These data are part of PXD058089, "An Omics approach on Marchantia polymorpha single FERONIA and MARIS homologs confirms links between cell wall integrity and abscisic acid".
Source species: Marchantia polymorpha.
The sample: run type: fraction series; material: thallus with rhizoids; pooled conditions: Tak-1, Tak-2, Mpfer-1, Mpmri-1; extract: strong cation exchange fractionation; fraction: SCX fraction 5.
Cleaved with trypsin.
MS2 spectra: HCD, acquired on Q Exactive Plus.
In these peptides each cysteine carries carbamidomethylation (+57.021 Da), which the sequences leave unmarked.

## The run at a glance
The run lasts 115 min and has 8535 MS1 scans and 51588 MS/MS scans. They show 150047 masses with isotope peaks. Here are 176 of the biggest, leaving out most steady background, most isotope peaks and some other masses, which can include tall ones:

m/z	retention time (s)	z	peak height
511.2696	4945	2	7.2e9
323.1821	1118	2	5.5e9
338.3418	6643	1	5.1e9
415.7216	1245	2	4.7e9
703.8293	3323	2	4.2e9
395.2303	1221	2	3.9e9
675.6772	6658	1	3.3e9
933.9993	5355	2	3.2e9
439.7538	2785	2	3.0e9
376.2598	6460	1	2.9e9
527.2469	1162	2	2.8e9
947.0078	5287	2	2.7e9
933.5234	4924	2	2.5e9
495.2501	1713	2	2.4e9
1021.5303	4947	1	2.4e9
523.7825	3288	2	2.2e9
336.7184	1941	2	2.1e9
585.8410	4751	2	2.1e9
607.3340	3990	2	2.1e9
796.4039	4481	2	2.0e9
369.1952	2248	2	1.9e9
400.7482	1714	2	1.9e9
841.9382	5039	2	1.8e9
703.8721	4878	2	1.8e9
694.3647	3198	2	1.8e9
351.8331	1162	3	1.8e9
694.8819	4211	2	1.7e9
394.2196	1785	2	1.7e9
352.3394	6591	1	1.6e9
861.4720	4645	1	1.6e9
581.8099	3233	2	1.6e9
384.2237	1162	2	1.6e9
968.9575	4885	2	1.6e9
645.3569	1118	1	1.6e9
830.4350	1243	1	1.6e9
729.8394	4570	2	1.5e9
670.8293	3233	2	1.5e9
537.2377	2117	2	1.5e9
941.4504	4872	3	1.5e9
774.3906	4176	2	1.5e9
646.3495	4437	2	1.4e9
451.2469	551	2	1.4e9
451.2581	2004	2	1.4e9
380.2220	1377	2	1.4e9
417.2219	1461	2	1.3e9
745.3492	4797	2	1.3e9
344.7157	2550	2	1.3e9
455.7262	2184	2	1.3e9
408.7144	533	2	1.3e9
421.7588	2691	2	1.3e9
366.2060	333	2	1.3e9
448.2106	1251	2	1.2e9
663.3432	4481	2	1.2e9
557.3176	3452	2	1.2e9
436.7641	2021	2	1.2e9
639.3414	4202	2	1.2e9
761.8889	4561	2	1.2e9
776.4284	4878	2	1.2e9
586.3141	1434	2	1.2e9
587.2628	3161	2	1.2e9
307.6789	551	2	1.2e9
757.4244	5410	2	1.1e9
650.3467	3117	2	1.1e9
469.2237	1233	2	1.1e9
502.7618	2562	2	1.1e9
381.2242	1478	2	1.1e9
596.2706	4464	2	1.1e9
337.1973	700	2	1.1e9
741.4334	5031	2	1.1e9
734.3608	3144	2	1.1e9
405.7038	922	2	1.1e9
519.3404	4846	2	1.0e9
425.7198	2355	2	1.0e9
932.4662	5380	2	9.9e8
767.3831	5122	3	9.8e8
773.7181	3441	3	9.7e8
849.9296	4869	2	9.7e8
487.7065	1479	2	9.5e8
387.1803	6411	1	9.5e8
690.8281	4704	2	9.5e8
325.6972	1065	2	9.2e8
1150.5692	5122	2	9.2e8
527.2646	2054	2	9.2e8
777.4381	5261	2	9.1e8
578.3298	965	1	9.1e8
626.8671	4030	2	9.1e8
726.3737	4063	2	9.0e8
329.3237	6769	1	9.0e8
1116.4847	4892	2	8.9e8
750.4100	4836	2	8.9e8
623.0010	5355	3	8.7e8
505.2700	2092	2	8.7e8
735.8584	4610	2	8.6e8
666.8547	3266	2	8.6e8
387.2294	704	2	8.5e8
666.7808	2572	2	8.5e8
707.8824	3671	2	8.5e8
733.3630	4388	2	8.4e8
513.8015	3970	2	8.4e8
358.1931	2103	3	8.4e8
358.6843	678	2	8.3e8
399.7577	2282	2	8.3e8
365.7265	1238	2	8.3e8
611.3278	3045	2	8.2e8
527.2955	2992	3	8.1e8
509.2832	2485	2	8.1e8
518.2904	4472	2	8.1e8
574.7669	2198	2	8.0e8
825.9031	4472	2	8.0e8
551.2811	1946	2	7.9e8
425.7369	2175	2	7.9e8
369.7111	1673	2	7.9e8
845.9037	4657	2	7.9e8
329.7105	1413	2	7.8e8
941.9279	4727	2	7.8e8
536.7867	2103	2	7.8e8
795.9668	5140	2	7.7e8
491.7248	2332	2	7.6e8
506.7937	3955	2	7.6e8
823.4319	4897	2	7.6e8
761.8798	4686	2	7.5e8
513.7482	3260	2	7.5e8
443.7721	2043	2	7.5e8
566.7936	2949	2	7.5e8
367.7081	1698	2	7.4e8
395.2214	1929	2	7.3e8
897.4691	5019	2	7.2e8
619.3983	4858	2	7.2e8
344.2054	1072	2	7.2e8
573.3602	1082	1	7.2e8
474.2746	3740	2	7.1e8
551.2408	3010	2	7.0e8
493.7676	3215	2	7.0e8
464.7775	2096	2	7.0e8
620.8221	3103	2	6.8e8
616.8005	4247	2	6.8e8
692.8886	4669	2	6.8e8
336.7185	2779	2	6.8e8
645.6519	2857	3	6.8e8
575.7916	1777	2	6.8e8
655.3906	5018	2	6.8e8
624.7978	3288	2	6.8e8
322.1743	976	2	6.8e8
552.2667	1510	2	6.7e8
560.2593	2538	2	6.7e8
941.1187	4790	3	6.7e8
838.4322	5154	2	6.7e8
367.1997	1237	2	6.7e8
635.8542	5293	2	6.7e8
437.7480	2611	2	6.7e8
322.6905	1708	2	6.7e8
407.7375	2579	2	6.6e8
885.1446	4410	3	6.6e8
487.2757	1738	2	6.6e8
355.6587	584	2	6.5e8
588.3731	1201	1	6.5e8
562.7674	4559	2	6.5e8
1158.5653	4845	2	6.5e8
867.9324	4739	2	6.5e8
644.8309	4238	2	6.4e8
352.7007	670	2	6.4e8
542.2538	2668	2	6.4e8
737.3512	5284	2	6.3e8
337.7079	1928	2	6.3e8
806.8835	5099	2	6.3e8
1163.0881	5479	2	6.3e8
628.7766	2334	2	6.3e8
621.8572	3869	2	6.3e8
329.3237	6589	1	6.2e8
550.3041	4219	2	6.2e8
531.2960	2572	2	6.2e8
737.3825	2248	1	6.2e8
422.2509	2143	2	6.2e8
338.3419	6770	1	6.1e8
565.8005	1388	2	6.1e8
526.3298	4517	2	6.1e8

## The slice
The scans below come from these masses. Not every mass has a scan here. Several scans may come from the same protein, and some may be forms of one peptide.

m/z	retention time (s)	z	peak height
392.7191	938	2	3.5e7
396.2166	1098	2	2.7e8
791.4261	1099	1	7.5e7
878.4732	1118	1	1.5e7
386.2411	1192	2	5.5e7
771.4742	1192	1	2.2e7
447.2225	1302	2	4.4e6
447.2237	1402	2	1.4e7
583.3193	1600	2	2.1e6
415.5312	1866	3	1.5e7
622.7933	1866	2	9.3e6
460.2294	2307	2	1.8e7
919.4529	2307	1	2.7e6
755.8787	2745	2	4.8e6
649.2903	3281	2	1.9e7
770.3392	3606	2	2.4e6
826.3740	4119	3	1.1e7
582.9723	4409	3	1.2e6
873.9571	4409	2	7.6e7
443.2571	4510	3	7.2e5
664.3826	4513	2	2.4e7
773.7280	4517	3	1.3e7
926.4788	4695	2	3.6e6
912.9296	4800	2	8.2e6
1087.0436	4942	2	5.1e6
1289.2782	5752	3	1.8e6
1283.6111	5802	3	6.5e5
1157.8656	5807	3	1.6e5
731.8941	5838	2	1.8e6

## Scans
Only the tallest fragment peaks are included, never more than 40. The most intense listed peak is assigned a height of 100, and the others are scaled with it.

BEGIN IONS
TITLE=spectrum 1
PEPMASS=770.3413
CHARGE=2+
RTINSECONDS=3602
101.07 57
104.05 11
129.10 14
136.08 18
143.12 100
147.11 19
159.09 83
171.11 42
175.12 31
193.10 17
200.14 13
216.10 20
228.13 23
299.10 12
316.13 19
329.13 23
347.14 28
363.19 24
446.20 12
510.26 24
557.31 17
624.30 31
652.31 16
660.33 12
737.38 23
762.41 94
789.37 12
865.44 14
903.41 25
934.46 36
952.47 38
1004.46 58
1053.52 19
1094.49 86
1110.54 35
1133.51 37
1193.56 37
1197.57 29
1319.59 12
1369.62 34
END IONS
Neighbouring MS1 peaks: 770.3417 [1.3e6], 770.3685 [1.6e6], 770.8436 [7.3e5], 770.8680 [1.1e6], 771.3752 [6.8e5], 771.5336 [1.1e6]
Peptide: GYWETNEENLER
Match confidence: almost certain, 99%
From: magnesium chelatase (AXG93_2210s1010, A0A176VWT1)
Ions assigned: 175.12 [y1+], 660.33 [y5+], 789.37 [y6+], 903.41 [y7+], 1004.46 [y8+], 1133.51 [y9+], 1319.59 [y10+], 193.10 [a2+], 136.08 [imm(Y)], 159.09 [imm(W)]
Further peaks fit a co-eluting peptide: GIGDSGTSQLNFSEK, charge 2, m/z 770.37; its peaks: 147.11 [y1+], 171.11 [b2+], 228.13 [b3+], 363.19 [y3+], 510.26 [y4+], 624.30 [y5+], 737.38 [y6+], 865.44 [y7+], 952.47 [y8+], 1053.52 [y9+], 1110.54 [y10+], 1197.57 [y11+], 1369.62 [y13+]

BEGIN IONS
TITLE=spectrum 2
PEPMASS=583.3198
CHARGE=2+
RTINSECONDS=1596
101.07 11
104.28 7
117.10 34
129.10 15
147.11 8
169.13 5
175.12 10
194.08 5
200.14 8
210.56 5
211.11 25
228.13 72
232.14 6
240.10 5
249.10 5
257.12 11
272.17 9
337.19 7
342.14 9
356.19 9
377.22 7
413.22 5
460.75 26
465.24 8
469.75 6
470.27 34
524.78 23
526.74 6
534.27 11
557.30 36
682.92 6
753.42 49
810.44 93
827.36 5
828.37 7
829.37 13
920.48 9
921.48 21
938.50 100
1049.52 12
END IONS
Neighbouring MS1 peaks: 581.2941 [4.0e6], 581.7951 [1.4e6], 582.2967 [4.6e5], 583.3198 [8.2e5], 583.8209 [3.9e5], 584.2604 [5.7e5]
Peptide: VQQGPVSPTPR
Match confidence: almost certain, 99%
From: F-box domain-containing protein (AXG93_3846s1140, A0A176VM09)
Ions assigned: 175.12 [y1+], 272.17 [y2+], 470.27 [y4+], 557.30 [y5+], 753.42 [y7+], 377.22 [y7++], 810.44 [y8+], 938.50 [y9+], 469.75 [y9++], 228.13 [b2+], 356.19 [b3+], 413.22 [b4+], 920.48 [y9-H2O+], 921.48 [y9-NH3+], 460.75 [y9-H2O++], 524.78 [y10-H2O++], 211.11 [b2-NH3+], 200.14 [a2+], 257.12 [int QQ], 101.07 [imm(Q)]

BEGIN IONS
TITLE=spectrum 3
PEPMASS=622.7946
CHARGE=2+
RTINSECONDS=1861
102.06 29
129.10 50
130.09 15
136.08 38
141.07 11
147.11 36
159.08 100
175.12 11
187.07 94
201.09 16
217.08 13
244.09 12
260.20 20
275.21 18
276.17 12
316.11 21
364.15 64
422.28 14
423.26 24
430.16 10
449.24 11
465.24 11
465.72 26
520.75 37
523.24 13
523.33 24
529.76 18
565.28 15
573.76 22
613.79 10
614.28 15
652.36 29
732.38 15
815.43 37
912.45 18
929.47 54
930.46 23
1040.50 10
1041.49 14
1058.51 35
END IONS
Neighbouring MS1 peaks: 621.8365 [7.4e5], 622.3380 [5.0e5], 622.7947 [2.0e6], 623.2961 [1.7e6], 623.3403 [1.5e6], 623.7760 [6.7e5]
Peptide: DAENYETFKK
Match confidence: almost certain, 99%
From: magnesium chelatase (AXG93_2210s1010, A0A176VWT1)
Ions assigned: 147.11 [y1+], 275.21 [y2+], 422.28 [y3+], 523.33 [y4+], 652.36 [y5+], 815.43 [y6+], 929.47 [y7+], 465.24 [y7++], 1058.51 [y8+], 529.76 [y8++], 565.28 [y9++], 187.07 [b2+], 316.11 [b3+], 430.16 [b4+], 129.10 [y1-H2O+], 130.09 [y1-NH3+], 912.45 [y7-NH3+], 1040.50 [y8-H2O+], 1041.49 [y8-NH3+], 520.75 [y8-H2O++], 159.08 [a2+], 613.79 [precursor-H2O++], 614.28 [precursor-NH3++], 201.09 [int AE], 244.09 [int EN], 276.17 [int FK], 102.06 [imm(E)], 136.08 [imm(Y)]

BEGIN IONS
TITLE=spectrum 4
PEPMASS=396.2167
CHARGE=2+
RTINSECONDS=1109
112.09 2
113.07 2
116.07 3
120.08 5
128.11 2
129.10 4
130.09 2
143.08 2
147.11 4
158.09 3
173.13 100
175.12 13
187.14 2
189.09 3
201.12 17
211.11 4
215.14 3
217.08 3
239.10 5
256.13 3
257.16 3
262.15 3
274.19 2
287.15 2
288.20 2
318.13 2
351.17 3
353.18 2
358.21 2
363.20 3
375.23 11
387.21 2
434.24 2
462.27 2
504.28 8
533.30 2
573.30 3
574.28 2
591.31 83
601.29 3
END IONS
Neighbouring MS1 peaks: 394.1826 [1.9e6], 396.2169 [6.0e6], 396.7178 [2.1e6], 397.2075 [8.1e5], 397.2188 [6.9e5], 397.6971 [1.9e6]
Peptide: SLSETVR
Match confidence: highly likely, 85%
Competing matches: another sequence or form - less likely, 15%
From: magnesium chelatase (AXG93_2210s1010, A0A176VWT1)
Ions assigned: 175.12 [y1+], 274.19 [y2+], 375.23 [y3+], 504.28 [y4+], 591.31 [y5+], 201.12 [b2+], 158.09 [y1-NH3+], 257.16 [y2-NH3+], 358.21 [y3-NH3+], 573.30 [y5-H2O+], 574.28 [y5-NH3+], 287.15 [y5-H2O++], 173.13 [a2+], 387.21 [precursor-H2O++], 189.09 [int SE-CO], 217.08 [int SE], 318.13 [int SET], 112.09 [imm(R-NH3)]

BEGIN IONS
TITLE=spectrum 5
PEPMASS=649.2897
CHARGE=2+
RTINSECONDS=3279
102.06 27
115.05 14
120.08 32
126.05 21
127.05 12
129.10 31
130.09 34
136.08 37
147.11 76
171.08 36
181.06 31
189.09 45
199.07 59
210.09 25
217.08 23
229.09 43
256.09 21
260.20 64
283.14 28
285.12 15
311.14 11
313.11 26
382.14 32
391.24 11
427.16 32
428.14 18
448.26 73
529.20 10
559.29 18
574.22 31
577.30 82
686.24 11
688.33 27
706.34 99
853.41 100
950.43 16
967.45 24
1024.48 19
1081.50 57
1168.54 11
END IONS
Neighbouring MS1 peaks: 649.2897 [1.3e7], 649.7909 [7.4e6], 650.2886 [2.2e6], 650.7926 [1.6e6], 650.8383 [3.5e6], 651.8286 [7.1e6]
Peptide: ESGGNFEEGMLK
Match confidence: almost certain, 99%
From: magnesium chelatase (AXG93_2210s1010, A0A176VWT1)
Ions assigned: 147.11 [y1+], 260.20 [y2+], 391.24 [y3+], 448.26 [y4+], 577.30 [y5+], 706.34 [y6+], 853.41 [y7+], 967.45 [y8+], 1024.48 [y9+], 1081.50 [y10+], 1168.54 [y11+], 217.08 [b2+], 129.10 [y1-H2O+], 130.09 [y1-NH3+], 559.29 [y5-H2O+], 688.33 [y6-H2O+], 950.43 [y8-NH3+], 199.07 [b2-H2O+], 256.09 [b3-H2O+], 313.11 [b4-H2O+], 427.16 [b5-H2O+], 428.14 [b5-NH3+], 574.22 [b6-H2O+], 102.06 [a1+], 189.09 [a2+], 115.05 [int GG], 229.09 [int GGN], 120.08 [imm(F)]

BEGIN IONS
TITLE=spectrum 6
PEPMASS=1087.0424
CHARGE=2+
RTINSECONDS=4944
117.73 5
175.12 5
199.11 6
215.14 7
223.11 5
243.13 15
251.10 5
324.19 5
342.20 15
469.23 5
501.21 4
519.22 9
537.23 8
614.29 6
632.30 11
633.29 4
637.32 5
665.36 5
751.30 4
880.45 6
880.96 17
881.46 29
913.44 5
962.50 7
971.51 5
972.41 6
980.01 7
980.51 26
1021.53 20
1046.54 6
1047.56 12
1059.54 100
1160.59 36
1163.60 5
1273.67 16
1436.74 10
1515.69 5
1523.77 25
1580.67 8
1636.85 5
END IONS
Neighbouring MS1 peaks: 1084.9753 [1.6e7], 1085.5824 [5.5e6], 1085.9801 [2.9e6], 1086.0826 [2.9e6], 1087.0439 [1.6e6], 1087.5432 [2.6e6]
Peptide: SYANTISYLTPPAENAGLYK
Match confidence: highly likely, 90%
From: magnesium chelatase (AXG93_2210s1010, A0A176VWT1)
Ions assigned: 665.36 [y6+], 962.50 [y9+], 1059.54 [y10+], 1160.59 [y11+], 1273.67 [y12+], 1436.74 [y13+], 1523.77 [y14+], 1636.85 [y15+], 251.10 [b2+], 537.23 [b5+], 519.22 [b5-H2O+], 632.30 [b6-H2O+], 633.29 [b6-NH3+], 223.11 [a2+], 199.11 [int TP], 215.14 [int TI]

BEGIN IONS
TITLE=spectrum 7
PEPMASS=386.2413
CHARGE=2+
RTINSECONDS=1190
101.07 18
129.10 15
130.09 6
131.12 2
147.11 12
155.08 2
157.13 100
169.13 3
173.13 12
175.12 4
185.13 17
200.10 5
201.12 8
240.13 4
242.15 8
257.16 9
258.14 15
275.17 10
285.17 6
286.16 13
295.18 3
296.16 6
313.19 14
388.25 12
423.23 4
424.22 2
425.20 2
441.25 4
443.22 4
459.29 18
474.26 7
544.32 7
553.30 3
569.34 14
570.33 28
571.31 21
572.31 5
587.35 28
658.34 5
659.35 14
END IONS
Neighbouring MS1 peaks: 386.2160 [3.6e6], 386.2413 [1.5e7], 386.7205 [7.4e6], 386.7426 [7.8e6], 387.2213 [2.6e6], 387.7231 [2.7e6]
Peptide: AIQALQK
Match confidence: highly likely, 90%
From: magnesium chelatase (AXG93_2210s1010, A0A176VWT1)
Ions assigned: 147.11 [y1+], 275.17 [y2+], 388.25 [y3+], 459.29 [y4+], 587.35 [y5+], 185.13 [b2+], 313.19 [b3+], 129.10 [y1-H2O+], 130.09 [y1-NH3+], 257.16 [y2-H2O+], 258.14 [y2-NH3+], 570.33 [y5-NH3+], 295.18 [b3-H2O+], 296.16 [b3-NH3+], 157.13 [a2+], 200.10 [int QA], 242.15 [int IQ], 441.25 [int QALQ], 101.07 [imm(Q)]

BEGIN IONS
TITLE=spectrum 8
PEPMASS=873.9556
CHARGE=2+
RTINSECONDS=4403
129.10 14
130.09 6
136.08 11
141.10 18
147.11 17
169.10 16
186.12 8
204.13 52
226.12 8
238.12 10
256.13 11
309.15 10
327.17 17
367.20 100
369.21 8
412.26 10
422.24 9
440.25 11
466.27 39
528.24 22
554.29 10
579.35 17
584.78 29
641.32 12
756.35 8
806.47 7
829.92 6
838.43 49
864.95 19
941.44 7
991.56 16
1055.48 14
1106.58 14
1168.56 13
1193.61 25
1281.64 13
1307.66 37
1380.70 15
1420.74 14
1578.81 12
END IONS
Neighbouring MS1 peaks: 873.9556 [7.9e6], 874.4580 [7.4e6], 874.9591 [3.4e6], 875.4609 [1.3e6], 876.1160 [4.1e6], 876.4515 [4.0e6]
Peptide: APGTLNSDGQNLLVYGK
Match confidence: almost certain, 99%
From: magnesium chelatase (AXG93_2210s1010, A0A176VWT1)
Ions assigned: 147.11 [y1+], 204.13 [y2+], 367.20 [y3+], 466.27 [y4+], 579.35 [y5+], 806.47 [y7+], 991.56 [y9+], 1106.58 [y10+], 1193.61 [y11+], 1307.66 [y12+], 1420.74 [y13+], 1578.81 [y15+], 838.43 [y16++], 169.10 [b2+], 226.12 [b3+], 327.17 [b4+], 440.25 [b5+], 554.29 [b6+], 641.32 [b7+], 756.35 [b8+], 941.44 [b10+], 1055.48 [b11+], 1168.56 [b12+], 1281.64 [b13+], 1380.70 [b14+], 129.10 [y1-H2O+], 130.09 [y1-NH3+], 186.12 [y2-H2O+], 829.92 [y16-NH3++], 309.15 [b4-H2O+], 422.24 [b5-H2O+], 141.10 [a2+], 412.26 [a5+], 864.95 [precursor-H2O++], 238.12 [int PGT-H2O], 256.13 [int PGT], 369.21 [int PGTL], 136.08 [imm(Y)]

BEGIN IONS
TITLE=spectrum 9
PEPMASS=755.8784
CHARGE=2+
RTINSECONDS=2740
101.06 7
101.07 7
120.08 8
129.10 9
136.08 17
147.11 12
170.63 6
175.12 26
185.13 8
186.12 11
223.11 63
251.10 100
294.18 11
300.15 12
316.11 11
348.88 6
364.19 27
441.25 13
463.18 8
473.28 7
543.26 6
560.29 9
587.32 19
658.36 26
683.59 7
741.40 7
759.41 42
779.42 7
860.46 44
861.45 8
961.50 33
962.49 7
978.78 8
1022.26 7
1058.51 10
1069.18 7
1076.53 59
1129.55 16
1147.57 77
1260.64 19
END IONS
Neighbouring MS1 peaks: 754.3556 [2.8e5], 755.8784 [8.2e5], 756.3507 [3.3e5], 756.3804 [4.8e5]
Peptide: SYIADTTTANAQVR
Match confidence: almost certain, 99%
From: magnesium chelatase (AXG93_2210s1010, A0A176VWT1)
Ions assigned: 175.12 [y1+], 473.28 [y4+], 587.32 [y5+], 658.36 [y6+], 759.41 [y7+], 860.46 [y8+], 961.50 [y9+], 1076.53 [y10+], 1147.57 [y11+], 1260.64 [y12+], 251.10 [b2+], 364.19 [b3+], 741.40 [y7-H2O+], 1058.51 [y10-H2O+], 1129.55 [y11-H2O+], 223.11 [a2+], 185.13 [int IA], 300.15 [int IAD], 101.07 [imm(Q)], 136.08 [imm(Y)]

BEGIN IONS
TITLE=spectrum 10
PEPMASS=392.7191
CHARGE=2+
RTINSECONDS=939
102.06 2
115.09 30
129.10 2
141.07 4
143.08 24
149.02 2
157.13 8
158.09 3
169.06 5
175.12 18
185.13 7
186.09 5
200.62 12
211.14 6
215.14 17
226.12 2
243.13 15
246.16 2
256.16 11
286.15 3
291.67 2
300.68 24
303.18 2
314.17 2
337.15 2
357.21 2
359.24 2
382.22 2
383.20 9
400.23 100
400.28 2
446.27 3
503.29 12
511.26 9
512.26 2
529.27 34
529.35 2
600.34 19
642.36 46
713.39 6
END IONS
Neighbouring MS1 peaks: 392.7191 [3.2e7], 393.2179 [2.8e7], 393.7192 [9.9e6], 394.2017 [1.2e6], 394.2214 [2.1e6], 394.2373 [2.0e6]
Peptide: AALEPQR
Match confidence: almost certain, 99%
From: magnesium chelatase (AXG93_2210s1010, A0A176VWT1)
Ions assigned: 175.12 [y1+], 303.18 [y2+], 400.23 [y3+], 529.27 [y4+], 642.36 [y5+], 713.39 [y6+], 143.08 [b2+], 256.16 [b3+], 158.09 [y1-NH3+], 286.15 [y2-NH3+], 382.22 [y3-H2O+], 383.20 [y3-NH3+], 511.26 [y4-H2O+], 115.09 [a2+], 157.13 [int AL-CO], 185.13 [int AL], 215.14 [int LE-CO], 226.12 [int PQ], 243.13 [int LE], 314.17 [int ALE], 102.06 [imm(E)]

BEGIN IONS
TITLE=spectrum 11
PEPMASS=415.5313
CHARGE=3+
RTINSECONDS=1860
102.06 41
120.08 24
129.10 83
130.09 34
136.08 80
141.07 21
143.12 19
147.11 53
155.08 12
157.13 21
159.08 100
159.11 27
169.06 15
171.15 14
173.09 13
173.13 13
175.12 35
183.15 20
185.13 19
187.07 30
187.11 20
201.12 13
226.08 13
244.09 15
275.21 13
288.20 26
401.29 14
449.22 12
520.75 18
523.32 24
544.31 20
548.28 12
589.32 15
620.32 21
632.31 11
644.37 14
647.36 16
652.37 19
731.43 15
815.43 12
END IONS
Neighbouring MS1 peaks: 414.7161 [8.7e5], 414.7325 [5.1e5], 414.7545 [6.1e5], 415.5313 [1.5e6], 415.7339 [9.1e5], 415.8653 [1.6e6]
The same neutral mass as scan 3, at another charge and at about the same time. The peaks in common include scan 3's b2+, y1+, y2+, y4+, y5+ and y6+.
Peptide: DAENYETFKK
Match confidence: almost certain, 99%
From: magnesium chelatase (AXG93_2210s1010, A0A176VWT1)
Ions assigned: 147.11 [y1+], 275.21 [y2+], 523.32 [y4+], 652.37 [y5+], 815.43 [y6+], 187.07 [b2+], 129.10 [y1-H2O+], 130.09 [y1-NH3+], 520.75 [y8-H2O++], 169.06 [b2-H2O+], 159.08 [a2+], 226.08 [int EN-H2O], 244.09 [int EN], 102.06 [imm(E)], 120.08 [imm(F)], 136.08 [imm(Y)]

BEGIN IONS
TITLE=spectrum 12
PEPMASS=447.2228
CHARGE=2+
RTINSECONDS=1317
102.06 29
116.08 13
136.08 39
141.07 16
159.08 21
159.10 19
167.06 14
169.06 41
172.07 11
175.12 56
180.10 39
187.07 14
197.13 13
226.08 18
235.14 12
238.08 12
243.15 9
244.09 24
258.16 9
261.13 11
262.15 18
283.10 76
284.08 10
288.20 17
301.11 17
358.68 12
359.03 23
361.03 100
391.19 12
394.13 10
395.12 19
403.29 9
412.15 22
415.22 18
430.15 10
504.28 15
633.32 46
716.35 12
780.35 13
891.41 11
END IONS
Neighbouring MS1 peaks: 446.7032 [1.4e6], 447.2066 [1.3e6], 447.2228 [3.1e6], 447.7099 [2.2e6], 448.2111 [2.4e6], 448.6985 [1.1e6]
Peptide: LM[Oxidation]EIESR
Match confidence: almost certain, 99%
From: magnesium chelatase (AXG93_2210s1010, A0A176VWT1)
Ions assigned: 175.12 [y1+], 262.15 [y2+], 391.19 [y3+], 504.28 [y4+], 633.32 [y5+], 780.35 [y6+], 261.13 [b2+], 716.35 [y6-CH4SO+], 197.13 [b2-CH4SO+], 415.22 [precursor-CH4SO++], 102.06 [imm(E)]

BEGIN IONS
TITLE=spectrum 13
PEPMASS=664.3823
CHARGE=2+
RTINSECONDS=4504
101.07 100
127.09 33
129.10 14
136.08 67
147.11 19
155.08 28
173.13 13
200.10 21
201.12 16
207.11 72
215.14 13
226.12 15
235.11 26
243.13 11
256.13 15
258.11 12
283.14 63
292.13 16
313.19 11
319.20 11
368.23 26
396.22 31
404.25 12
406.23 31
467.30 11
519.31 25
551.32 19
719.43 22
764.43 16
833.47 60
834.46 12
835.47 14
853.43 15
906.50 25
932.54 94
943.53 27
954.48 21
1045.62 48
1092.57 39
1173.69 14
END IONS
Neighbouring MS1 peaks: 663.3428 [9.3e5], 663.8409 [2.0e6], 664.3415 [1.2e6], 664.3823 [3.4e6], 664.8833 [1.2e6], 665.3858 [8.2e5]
Peptide: GPQIVNSIISTAK
Match confidence: almost certain, 99%
From: magnesium chelatase (AXG93_2210s1010, A0A176VWT1)
Ions assigned: 147.11 [y1+], 319.20 [y3+], 406.23 [y4+], 519.31 [y5+], 719.43 [y7+], 833.47 [y8+], 932.54 [y9+], 1045.62 [y10+], 1173.69 [y11+], 155.08 [b2+], 283.14 [b3+], 396.22 [b4+], 129.10 [y1-H2O+], 201.12 [y2-NH3+], 127.09 [a2+], 368.23 [a4+], 226.12 [int PQ], 101.07 [imm(Q)]

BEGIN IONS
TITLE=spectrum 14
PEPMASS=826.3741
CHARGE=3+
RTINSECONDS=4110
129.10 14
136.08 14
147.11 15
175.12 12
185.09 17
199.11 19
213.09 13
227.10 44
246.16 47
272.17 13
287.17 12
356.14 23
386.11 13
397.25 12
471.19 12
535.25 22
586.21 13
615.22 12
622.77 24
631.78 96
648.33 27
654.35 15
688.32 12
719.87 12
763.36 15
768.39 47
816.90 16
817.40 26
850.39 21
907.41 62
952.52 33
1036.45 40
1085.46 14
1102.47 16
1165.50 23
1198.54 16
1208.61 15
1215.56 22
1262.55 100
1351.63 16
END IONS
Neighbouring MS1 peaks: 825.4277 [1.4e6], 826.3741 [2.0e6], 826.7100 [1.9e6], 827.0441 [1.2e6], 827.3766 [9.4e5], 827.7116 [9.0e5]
Peptide: QCNLDKDVELPEEGSDLSSDAR
Match confidence: almost certain, 99%
From: magnesium chelatase (AXG93_2210s1010, A0A176VWT1)
Ions assigned: 175.12 [y1+], 246.16 [y2+], 535.25 [y5+], 648.33 [y6+], 763.36 [y7+], 850.39 [y8+], 907.41 [y9+], 1036.45 [y10+], 1165.50 [y11+], 1262.55 [y12+], 631.78 [y12++], 688.32 [y13++], 1102.47 [b9+], 1215.56 [b10+], 622.77 [y12-H2O++], 386.11 [b3-NH3+], 1085.46 [b9-NH3+], 1198.54 [b10-NH3+], 199.11 [int PE-CO], 227.10 [int PE], 356.14 [int PEE], 615.22 [int PEEGSD]
Further peaks fit a co-eluting peptide: DPSGNDINALEQHIK, charge 2, m/z 825.91; its peaks: 147.11 [y1+], 213.09 [b2+], 397.25 [y3+], 586.21 [b6+], 654.35 [y5+], 952.52 [y8+]

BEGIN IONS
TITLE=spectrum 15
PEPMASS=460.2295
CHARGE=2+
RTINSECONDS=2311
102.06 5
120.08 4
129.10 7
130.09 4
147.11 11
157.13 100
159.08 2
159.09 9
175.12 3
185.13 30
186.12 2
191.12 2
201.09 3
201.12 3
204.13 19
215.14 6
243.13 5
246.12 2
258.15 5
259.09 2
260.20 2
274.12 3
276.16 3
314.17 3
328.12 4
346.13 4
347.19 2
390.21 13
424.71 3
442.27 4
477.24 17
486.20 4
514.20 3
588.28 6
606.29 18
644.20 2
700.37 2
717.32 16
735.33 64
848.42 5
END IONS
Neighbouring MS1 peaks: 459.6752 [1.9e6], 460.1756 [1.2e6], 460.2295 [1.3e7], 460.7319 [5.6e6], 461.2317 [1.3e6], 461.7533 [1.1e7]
Peptide: ALEESWGK
Match confidence: almost certain, 99%
From: magnesium chelatase (AXG93_2210s1010, A0A176VWT1)
Ions assigned: 147.11 [y1+], 204.13 [y2+], 390.21 [y3+], 477.24 [y4+], 606.29 [y5+], 735.33 [y6+], 848.42 [y7+], 424.71 [y7++], 185.13 [b2+], 314.17 [b3+], 129.10 [y1-H2O+], 130.09 [y1-NH3+], 186.12 [y2-H2O+], 588.28 [y5-H2O+], 717.32 [y6-H2O+], 157.13 [a2+], 215.14 [int LE-CO], 243.13 [int LE], 246.12 [int SW-CO], 259.09 [int EE], 274.12 [int SW], 328.12 [int EES-H2O], 346.13 [int EES], 102.06 [imm(E)], 159.09 [imm(W)]

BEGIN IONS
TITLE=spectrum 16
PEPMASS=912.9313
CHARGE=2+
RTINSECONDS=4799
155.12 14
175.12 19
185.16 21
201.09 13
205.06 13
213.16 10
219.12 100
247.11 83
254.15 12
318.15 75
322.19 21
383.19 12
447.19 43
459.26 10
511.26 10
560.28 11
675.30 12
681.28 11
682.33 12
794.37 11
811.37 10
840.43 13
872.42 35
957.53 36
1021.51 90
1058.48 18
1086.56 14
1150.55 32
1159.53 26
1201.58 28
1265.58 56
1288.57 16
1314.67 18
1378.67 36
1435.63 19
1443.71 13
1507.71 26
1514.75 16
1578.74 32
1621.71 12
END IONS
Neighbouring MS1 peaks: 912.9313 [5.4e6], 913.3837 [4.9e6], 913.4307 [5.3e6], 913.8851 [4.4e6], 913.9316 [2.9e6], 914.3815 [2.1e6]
Peptide: M[Oxidation]VAELDEPLEM[Oxidation]NFVR
Match confidence: almost certain, 98%
From: magnesium chelatase (AXG93_2210s1010, A0A176VWT1)
Ions assigned: 175.12 [y1+], 682.33 [y5+], 811.37 [y6+], 1021.51 [y8+], 511.26 [y8++], 1150.55 [y9+], 1265.58 [y10+], 1378.67 [y11+], 1507.71 [y12+], 1578.74 [y13+], 247.11 [b2+], 318.15 [b3+], 447.19 [b4+], 560.28 [b5+], 675.30 [b6+], 1086.56 [y9-CH4SO+], 1201.58 [y10-CH4SO+], 1314.67 [y11-CH4SO+], 1443.71 [y12-CH4SO+], 1514.75 [y13-CH4SO+], 254.15 [b3-CH4SO+], 383.19 [b4-CH4SO+], 219.12 [a2+], 201.09 [int AE]
Further peaks fit a co-eluting peptide: GM[Oxidation]GEFETTYLDEDFR, charge 2, m/z 913.38; its peaks: 205.06 [b2+], 322.19 [y2+], 681.28 [y5+], 794.37 [y6+], 1058.48 [y8+], 1159.53 [y9+], 1288.57 [y10+], 1435.63 [y11+], 1621.71 [y13+]

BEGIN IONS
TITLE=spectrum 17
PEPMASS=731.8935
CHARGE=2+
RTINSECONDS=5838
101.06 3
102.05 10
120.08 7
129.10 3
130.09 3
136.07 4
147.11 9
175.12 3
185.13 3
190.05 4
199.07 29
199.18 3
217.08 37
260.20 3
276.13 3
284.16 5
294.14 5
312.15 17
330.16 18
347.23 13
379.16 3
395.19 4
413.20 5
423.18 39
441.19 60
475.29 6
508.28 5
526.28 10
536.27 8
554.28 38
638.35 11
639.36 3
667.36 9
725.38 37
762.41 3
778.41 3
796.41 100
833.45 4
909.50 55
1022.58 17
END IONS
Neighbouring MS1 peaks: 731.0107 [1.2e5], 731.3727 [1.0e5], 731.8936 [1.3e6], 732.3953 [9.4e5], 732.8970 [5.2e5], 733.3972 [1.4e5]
Peptide: [Gln->pyro-Glu]-QLSELIASYQSLK
Match confidence: almost certain, 99%
From: magnesium chelatase (AXG93_2210s1010, A0A176VWT1)
Ions assigned: 147.11 [y1+], 260.20 [y2+], 347.23 [y3+], 475.29 [y4+], 638.35 [y5+], 725.38 [y6+], 796.41 [y7+], 909.50 [y8+], 1022.58 [y9+], 312.15 [b3+], 441.19 [b4+], 554.28 [b5+], 667.36 [b6+], 129.10 [y1-H2O+], 130.09 [y1-NH3+], 778.41 [y7-H2O+], 294.14 [b3-H2O+], 423.18 [b4-H2O+], 536.27 [b5-H2O+], 284.16 [a3+], 413.20 [a4+], 526.28 [a5+], 639.36 [a6+], 185.13 [int IA], 199.07 [int SE-H2O], 217.08 [int SE], 330.16 [int LSE], 379.16 [int SYQ], 102.05 [imm(E)], 136.07 [imm(Y)]

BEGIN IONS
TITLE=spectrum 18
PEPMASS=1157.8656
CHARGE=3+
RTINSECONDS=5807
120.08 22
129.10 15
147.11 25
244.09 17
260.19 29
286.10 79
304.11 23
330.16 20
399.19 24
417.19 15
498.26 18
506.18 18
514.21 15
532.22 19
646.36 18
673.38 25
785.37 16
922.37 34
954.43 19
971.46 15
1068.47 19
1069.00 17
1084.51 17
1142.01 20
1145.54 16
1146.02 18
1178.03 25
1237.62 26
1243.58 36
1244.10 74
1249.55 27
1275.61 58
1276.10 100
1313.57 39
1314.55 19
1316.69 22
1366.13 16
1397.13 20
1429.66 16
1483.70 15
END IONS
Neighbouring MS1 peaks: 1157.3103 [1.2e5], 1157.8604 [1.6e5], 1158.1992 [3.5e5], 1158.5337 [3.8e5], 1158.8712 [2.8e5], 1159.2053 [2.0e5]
Peptide: DSTLDFNEPVAFLDTGIWHPM[Oxidation]APTM[Oxidation]YDDIK
Match confidence: highly likely, 90%
From: magnesium chelatase (AXG93_2210s1010, A0A176VWT1)
Ions assigned: 147.11 [y1+], 260.19 [y2+], 1313.57 [y11+], 954.43 [y16++], 1068.47 [y18++], 1142.01 [y19++], 1275.61 [y22++], 1397.13 [y24++], 304.11 [b3+], 417.19 [b4+], 532.22 [b5+], 922.37 [b8+], 129.10 [y1-H2O+], 286.10 [b3-H2O+], 399.19 [b4-H2O+], 514.21 [b5-H2O+], 244.09 [int NE], 330.16 [int TLD], 506.18 [int DFNE], 120.08 [imm(F)]

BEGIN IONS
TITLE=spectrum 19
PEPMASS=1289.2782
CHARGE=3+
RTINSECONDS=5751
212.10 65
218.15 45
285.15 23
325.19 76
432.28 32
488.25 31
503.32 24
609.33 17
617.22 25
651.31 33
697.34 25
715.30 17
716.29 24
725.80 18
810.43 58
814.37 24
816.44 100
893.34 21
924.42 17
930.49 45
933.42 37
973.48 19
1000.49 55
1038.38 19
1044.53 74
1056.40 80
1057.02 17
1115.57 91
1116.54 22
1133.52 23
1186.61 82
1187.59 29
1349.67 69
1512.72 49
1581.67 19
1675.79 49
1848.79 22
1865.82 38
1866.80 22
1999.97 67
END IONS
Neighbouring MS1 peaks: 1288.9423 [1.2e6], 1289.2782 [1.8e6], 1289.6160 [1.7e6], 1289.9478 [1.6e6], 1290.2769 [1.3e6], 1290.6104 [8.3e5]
Peptide: QVGM[Oxidation]SDVCYPDSLIGNIPNIYYYAANNPSEATIAK with an M+1 precursor
Match confidence: almost certain, 98%
From: magnesium chelatase (AXG93_2210s1010, A0A176VWT1)
Ions assigned: 218.15 [y2+], 432.28 [y4+], 503.32 [y5+], 816.44 [y8+], 930.49 [y9+], 1044.53 [y10+], 1115.57 [y11+], 1186.61 [y12+], 1349.67 [y13+], 1512.72 [y14+], 1675.79 [y15+], 1999.97 [y18+], 1000.49 [y18++], 1057.02 [y19++], 285.15 [b3+], 893.34 [b8+], 1056.40 [b9+], 1581.67 [b14+], 1865.82 [b17+], 617.22 [b6-NH3+], 715.30 [b7-H2O+], 716.29 [b7-NH3+], 1848.79 [b17-NH3+], 212.10 [int PN], 325.19 [int NIP], 488.25 [int PNIY], 651.31 [int PNIYY], 814.37 [int PNIYYY]

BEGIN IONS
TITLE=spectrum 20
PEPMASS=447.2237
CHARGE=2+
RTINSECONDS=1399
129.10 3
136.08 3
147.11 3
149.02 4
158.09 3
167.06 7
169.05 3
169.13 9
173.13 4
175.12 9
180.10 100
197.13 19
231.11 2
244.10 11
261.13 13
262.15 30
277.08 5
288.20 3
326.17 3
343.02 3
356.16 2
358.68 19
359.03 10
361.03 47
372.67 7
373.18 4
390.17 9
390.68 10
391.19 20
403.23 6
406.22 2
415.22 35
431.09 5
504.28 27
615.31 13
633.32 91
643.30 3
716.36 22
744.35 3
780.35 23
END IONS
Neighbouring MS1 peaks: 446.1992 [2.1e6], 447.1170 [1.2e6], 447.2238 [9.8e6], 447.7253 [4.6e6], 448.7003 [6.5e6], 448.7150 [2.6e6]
The same precursor as scan 12. Shared peaks include that scan's b2+, y1+, y2+, y3+, y4+, y5+ and y6+.
Peptide: LM[Oxidation]EIESR
Match confidence: almost certain, 99%
From: magnesium chelatase (AXG93_2210s1010, A0A176VWT1)
Ions assigned: 175.12 [y1+], 262.15 [y2+], 391.19 [y3+], 504.28 [y4+], 633.32 [y5+], 780.35 [y6+], 390.68 [y6++], 261.13 [b2+], 390.17 [b3+], 158.09 [y1-NH3+], 373.18 [y3-H2O+], 615.31 [y5-H2O+], 716.36 [y6-CH4SO+], 358.68 [y6-CH4SO++], 197.13 [b2-CH4SO+], 326.17 [b3-CH4SO+], 415.22 [precursor-CH4SO++], 277.08 [int M[Oxidation]E]

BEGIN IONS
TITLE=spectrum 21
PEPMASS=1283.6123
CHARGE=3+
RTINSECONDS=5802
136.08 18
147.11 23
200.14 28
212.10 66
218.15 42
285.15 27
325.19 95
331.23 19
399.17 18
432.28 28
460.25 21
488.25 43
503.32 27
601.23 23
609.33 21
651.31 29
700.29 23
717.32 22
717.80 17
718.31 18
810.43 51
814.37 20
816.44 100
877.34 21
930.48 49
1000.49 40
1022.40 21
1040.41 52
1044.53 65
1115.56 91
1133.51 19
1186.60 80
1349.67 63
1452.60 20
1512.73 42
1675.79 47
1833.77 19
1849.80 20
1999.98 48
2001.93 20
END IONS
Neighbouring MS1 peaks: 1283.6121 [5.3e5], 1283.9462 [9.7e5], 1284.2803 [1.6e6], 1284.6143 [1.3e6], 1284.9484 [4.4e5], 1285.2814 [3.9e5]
Peptide: QVGMSDVCYPDSLIGNIPNIYYYAANNPSEATIAK
Match confidence: almost certain, 99%
From: magnesium chelatase (AXG93_2210s1010, A0A176VWT1)
Ions assigned: 147.11 [y1+], 218.15 [y2+], 331.23 [y3+], 432.28 [y4+], 503.32 [y5+], 816.44 [y8+], 930.48 [y9+], 1044.53 [y10+], 1115.56 [y11+], 1186.60 [y12+], 1349.67 [y13+], 1512.73 [y14+], 1675.79 [y15+], 1000.49 [y18++], 285.15 [b3+], 717.32 [b7+], 1040.41 [b9+], 1452.60 [b13+], 399.17 [b4-NH3+], 601.23 [b6-NH3+], 700.29 [b7-NH3+], 1022.40 [b9-H2O+], 200.14 [a2+], 212.10 [int PN], 325.19 [int NIP], 488.25 [int PNIY], 651.31 [int PNIYY], 136.08 [imm(Y)]

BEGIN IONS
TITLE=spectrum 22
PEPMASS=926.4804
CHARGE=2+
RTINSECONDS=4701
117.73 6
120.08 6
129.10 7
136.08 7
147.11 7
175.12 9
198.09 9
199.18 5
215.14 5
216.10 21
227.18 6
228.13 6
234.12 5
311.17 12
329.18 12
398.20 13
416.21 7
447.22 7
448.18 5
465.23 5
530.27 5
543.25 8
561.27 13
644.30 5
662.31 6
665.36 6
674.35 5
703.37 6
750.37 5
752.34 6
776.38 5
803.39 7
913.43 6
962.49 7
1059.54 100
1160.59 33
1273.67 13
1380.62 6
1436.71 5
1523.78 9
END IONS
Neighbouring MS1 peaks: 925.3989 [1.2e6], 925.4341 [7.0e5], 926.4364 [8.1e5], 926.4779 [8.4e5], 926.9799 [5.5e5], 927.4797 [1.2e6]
Compared with scan 6, this peptide measures about 321.12 Da lighter. Shared peaks include that scan's y6+, y9+, y10+, y11+, y12+ and y14+.
Peptide: NTISYLTPPAENAGLYK
Match confidence: almost certain, 99%
From: magnesium chelatase (AXG93_2210s1010, A0A176VWT1)
Ions assigned: 147.11 [y1+], 665.36 [y6+], 962.49 [y9+], 1059.54 [y10+], 530.27 [y10++], 1160.59 [y11+], 1273.67 [y12+], 1523.78 [y14+], 216.10 [b2+], 329.18 [b3+], 416.21 [b4+], 129.10 [y1-H2O+], 198.09 [b2-H2O+], 311.17 [b3-H2O+], 398.20 [b4-H2O+], 561.27 [b5-H2O+], 674.35 [b6-H2O+], 776.38 [b7-NH3+], 215.14 [int TI], 465.23 [int TISY], 136.08 [imm(Y)]

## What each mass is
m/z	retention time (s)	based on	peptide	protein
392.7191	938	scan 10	AALEPQR	magnesium chelatase (A0A176VWT1)
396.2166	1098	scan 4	SLSETVR	magnesium chelatase (A0A176VWT1)
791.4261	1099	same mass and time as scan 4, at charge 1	SLSETVR	magnesium chelatase (A0A176VWT1)
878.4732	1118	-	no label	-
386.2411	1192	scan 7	AIQALQK	magnesium chelatase (A0A176VWT1)
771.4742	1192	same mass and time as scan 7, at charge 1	AIQALQK	magnesium chelatase (A0A176VWT1)
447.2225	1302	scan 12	LM[Oxidation]EIESR	magnesium chelatase (A0A176VWT1)
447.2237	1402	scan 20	LM[Oxidation]EIESR	magnesium chelatase (A0A176VWT1)
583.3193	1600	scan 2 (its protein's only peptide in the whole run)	VQQGPVSPTPR	F-box domain-containing protein (A0A176VM09) (rests on one peptide)
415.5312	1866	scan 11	DAENYETFKK	magnesium chelatase (A0A176VWT1)
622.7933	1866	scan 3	DAENYETFKK	magnesium chelatase (A0A176VWT1)
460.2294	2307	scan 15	ALEESWGK	magnesium chelatase (A0A176VWT1)
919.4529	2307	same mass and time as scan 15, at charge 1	ALEESWGK	magnesium chelatase (A0A176VWT1)
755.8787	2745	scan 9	SYIADTTTANAQVR	magnesium chelatase (A0A176VWT1)
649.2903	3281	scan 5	ESGGNFEEGMLK	magnesium chelatase (A0A176VWT1)
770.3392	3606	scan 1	GYWETNEENLER	magnesium chelatase (A0A176VWT1)
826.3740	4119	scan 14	QCNLDKDVELPEEGSDLSSDAR	magnesium chelatase (A0A176VWT1)
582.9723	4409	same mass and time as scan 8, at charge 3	APGTLNSDGQNLLVYGK	magnesium chelatase (A0A176VWT1)
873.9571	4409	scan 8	APGTLNSDGQNLLVYGK	magnesium chelatase (A0A176VWT1)
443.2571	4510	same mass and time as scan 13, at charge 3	GPQIVNSIISTAK	magnesium chelatase (A0A176VWT1)
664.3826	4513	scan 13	GPQIVNSIISTAK	magnesium chelatase (A0A176VWT1)
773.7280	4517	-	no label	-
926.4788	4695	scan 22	NTISYLTPPAENAGLYK	magnesium chelatase (A0A176VWT1)
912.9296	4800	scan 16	M[Oxidation]VAELDEPLEM[Oxidation]NFVR	magnesium chelatase (A0A176VWT1)
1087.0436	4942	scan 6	SYANTISYLTPPAENAGLYK	magnesium chelatase (A0A176VWT1)
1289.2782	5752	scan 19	QVGM[Oxidation]SDVCYPDSLIGNIPNIYYYAANNPSEATIAK with an M+1 precursor	magnesium chelatase (A0A176VWT1)
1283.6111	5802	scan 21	QVGMSDVCYPDSLIGNIPNIYYYAANNPSEATIAK	magnesium chelatase (A0A176VWT1)
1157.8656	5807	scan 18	DSTLDFNEPVAFLDTGIWHPM[Oxidation]APTM[Oxidation]YDDIK	magnesium chelatase (A0A176VWT1)
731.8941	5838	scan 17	[Gln->pyro-Glu]-QLSELIASYQSLK	magnesium chelatase (A0A176VWT1)

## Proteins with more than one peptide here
- Scans 1, 3, 4, 5, 6, 7, 8, 9, 10, 11, 12, 13, 14, 15, 16, 17, 18, 19, 20, 21 and 22: 18 peptides of magnesium chelatase (AXG93_2210s1010, A0A176VWT1). These scans cover residues 318-327, 351-357, 403-414, 469-498, 604-610, 786-810, 876-910, 913-932, 936-948, 953-987, 998-1004, 1305-1319, 1443-1463 and 1551-1562 of its 1579 residues.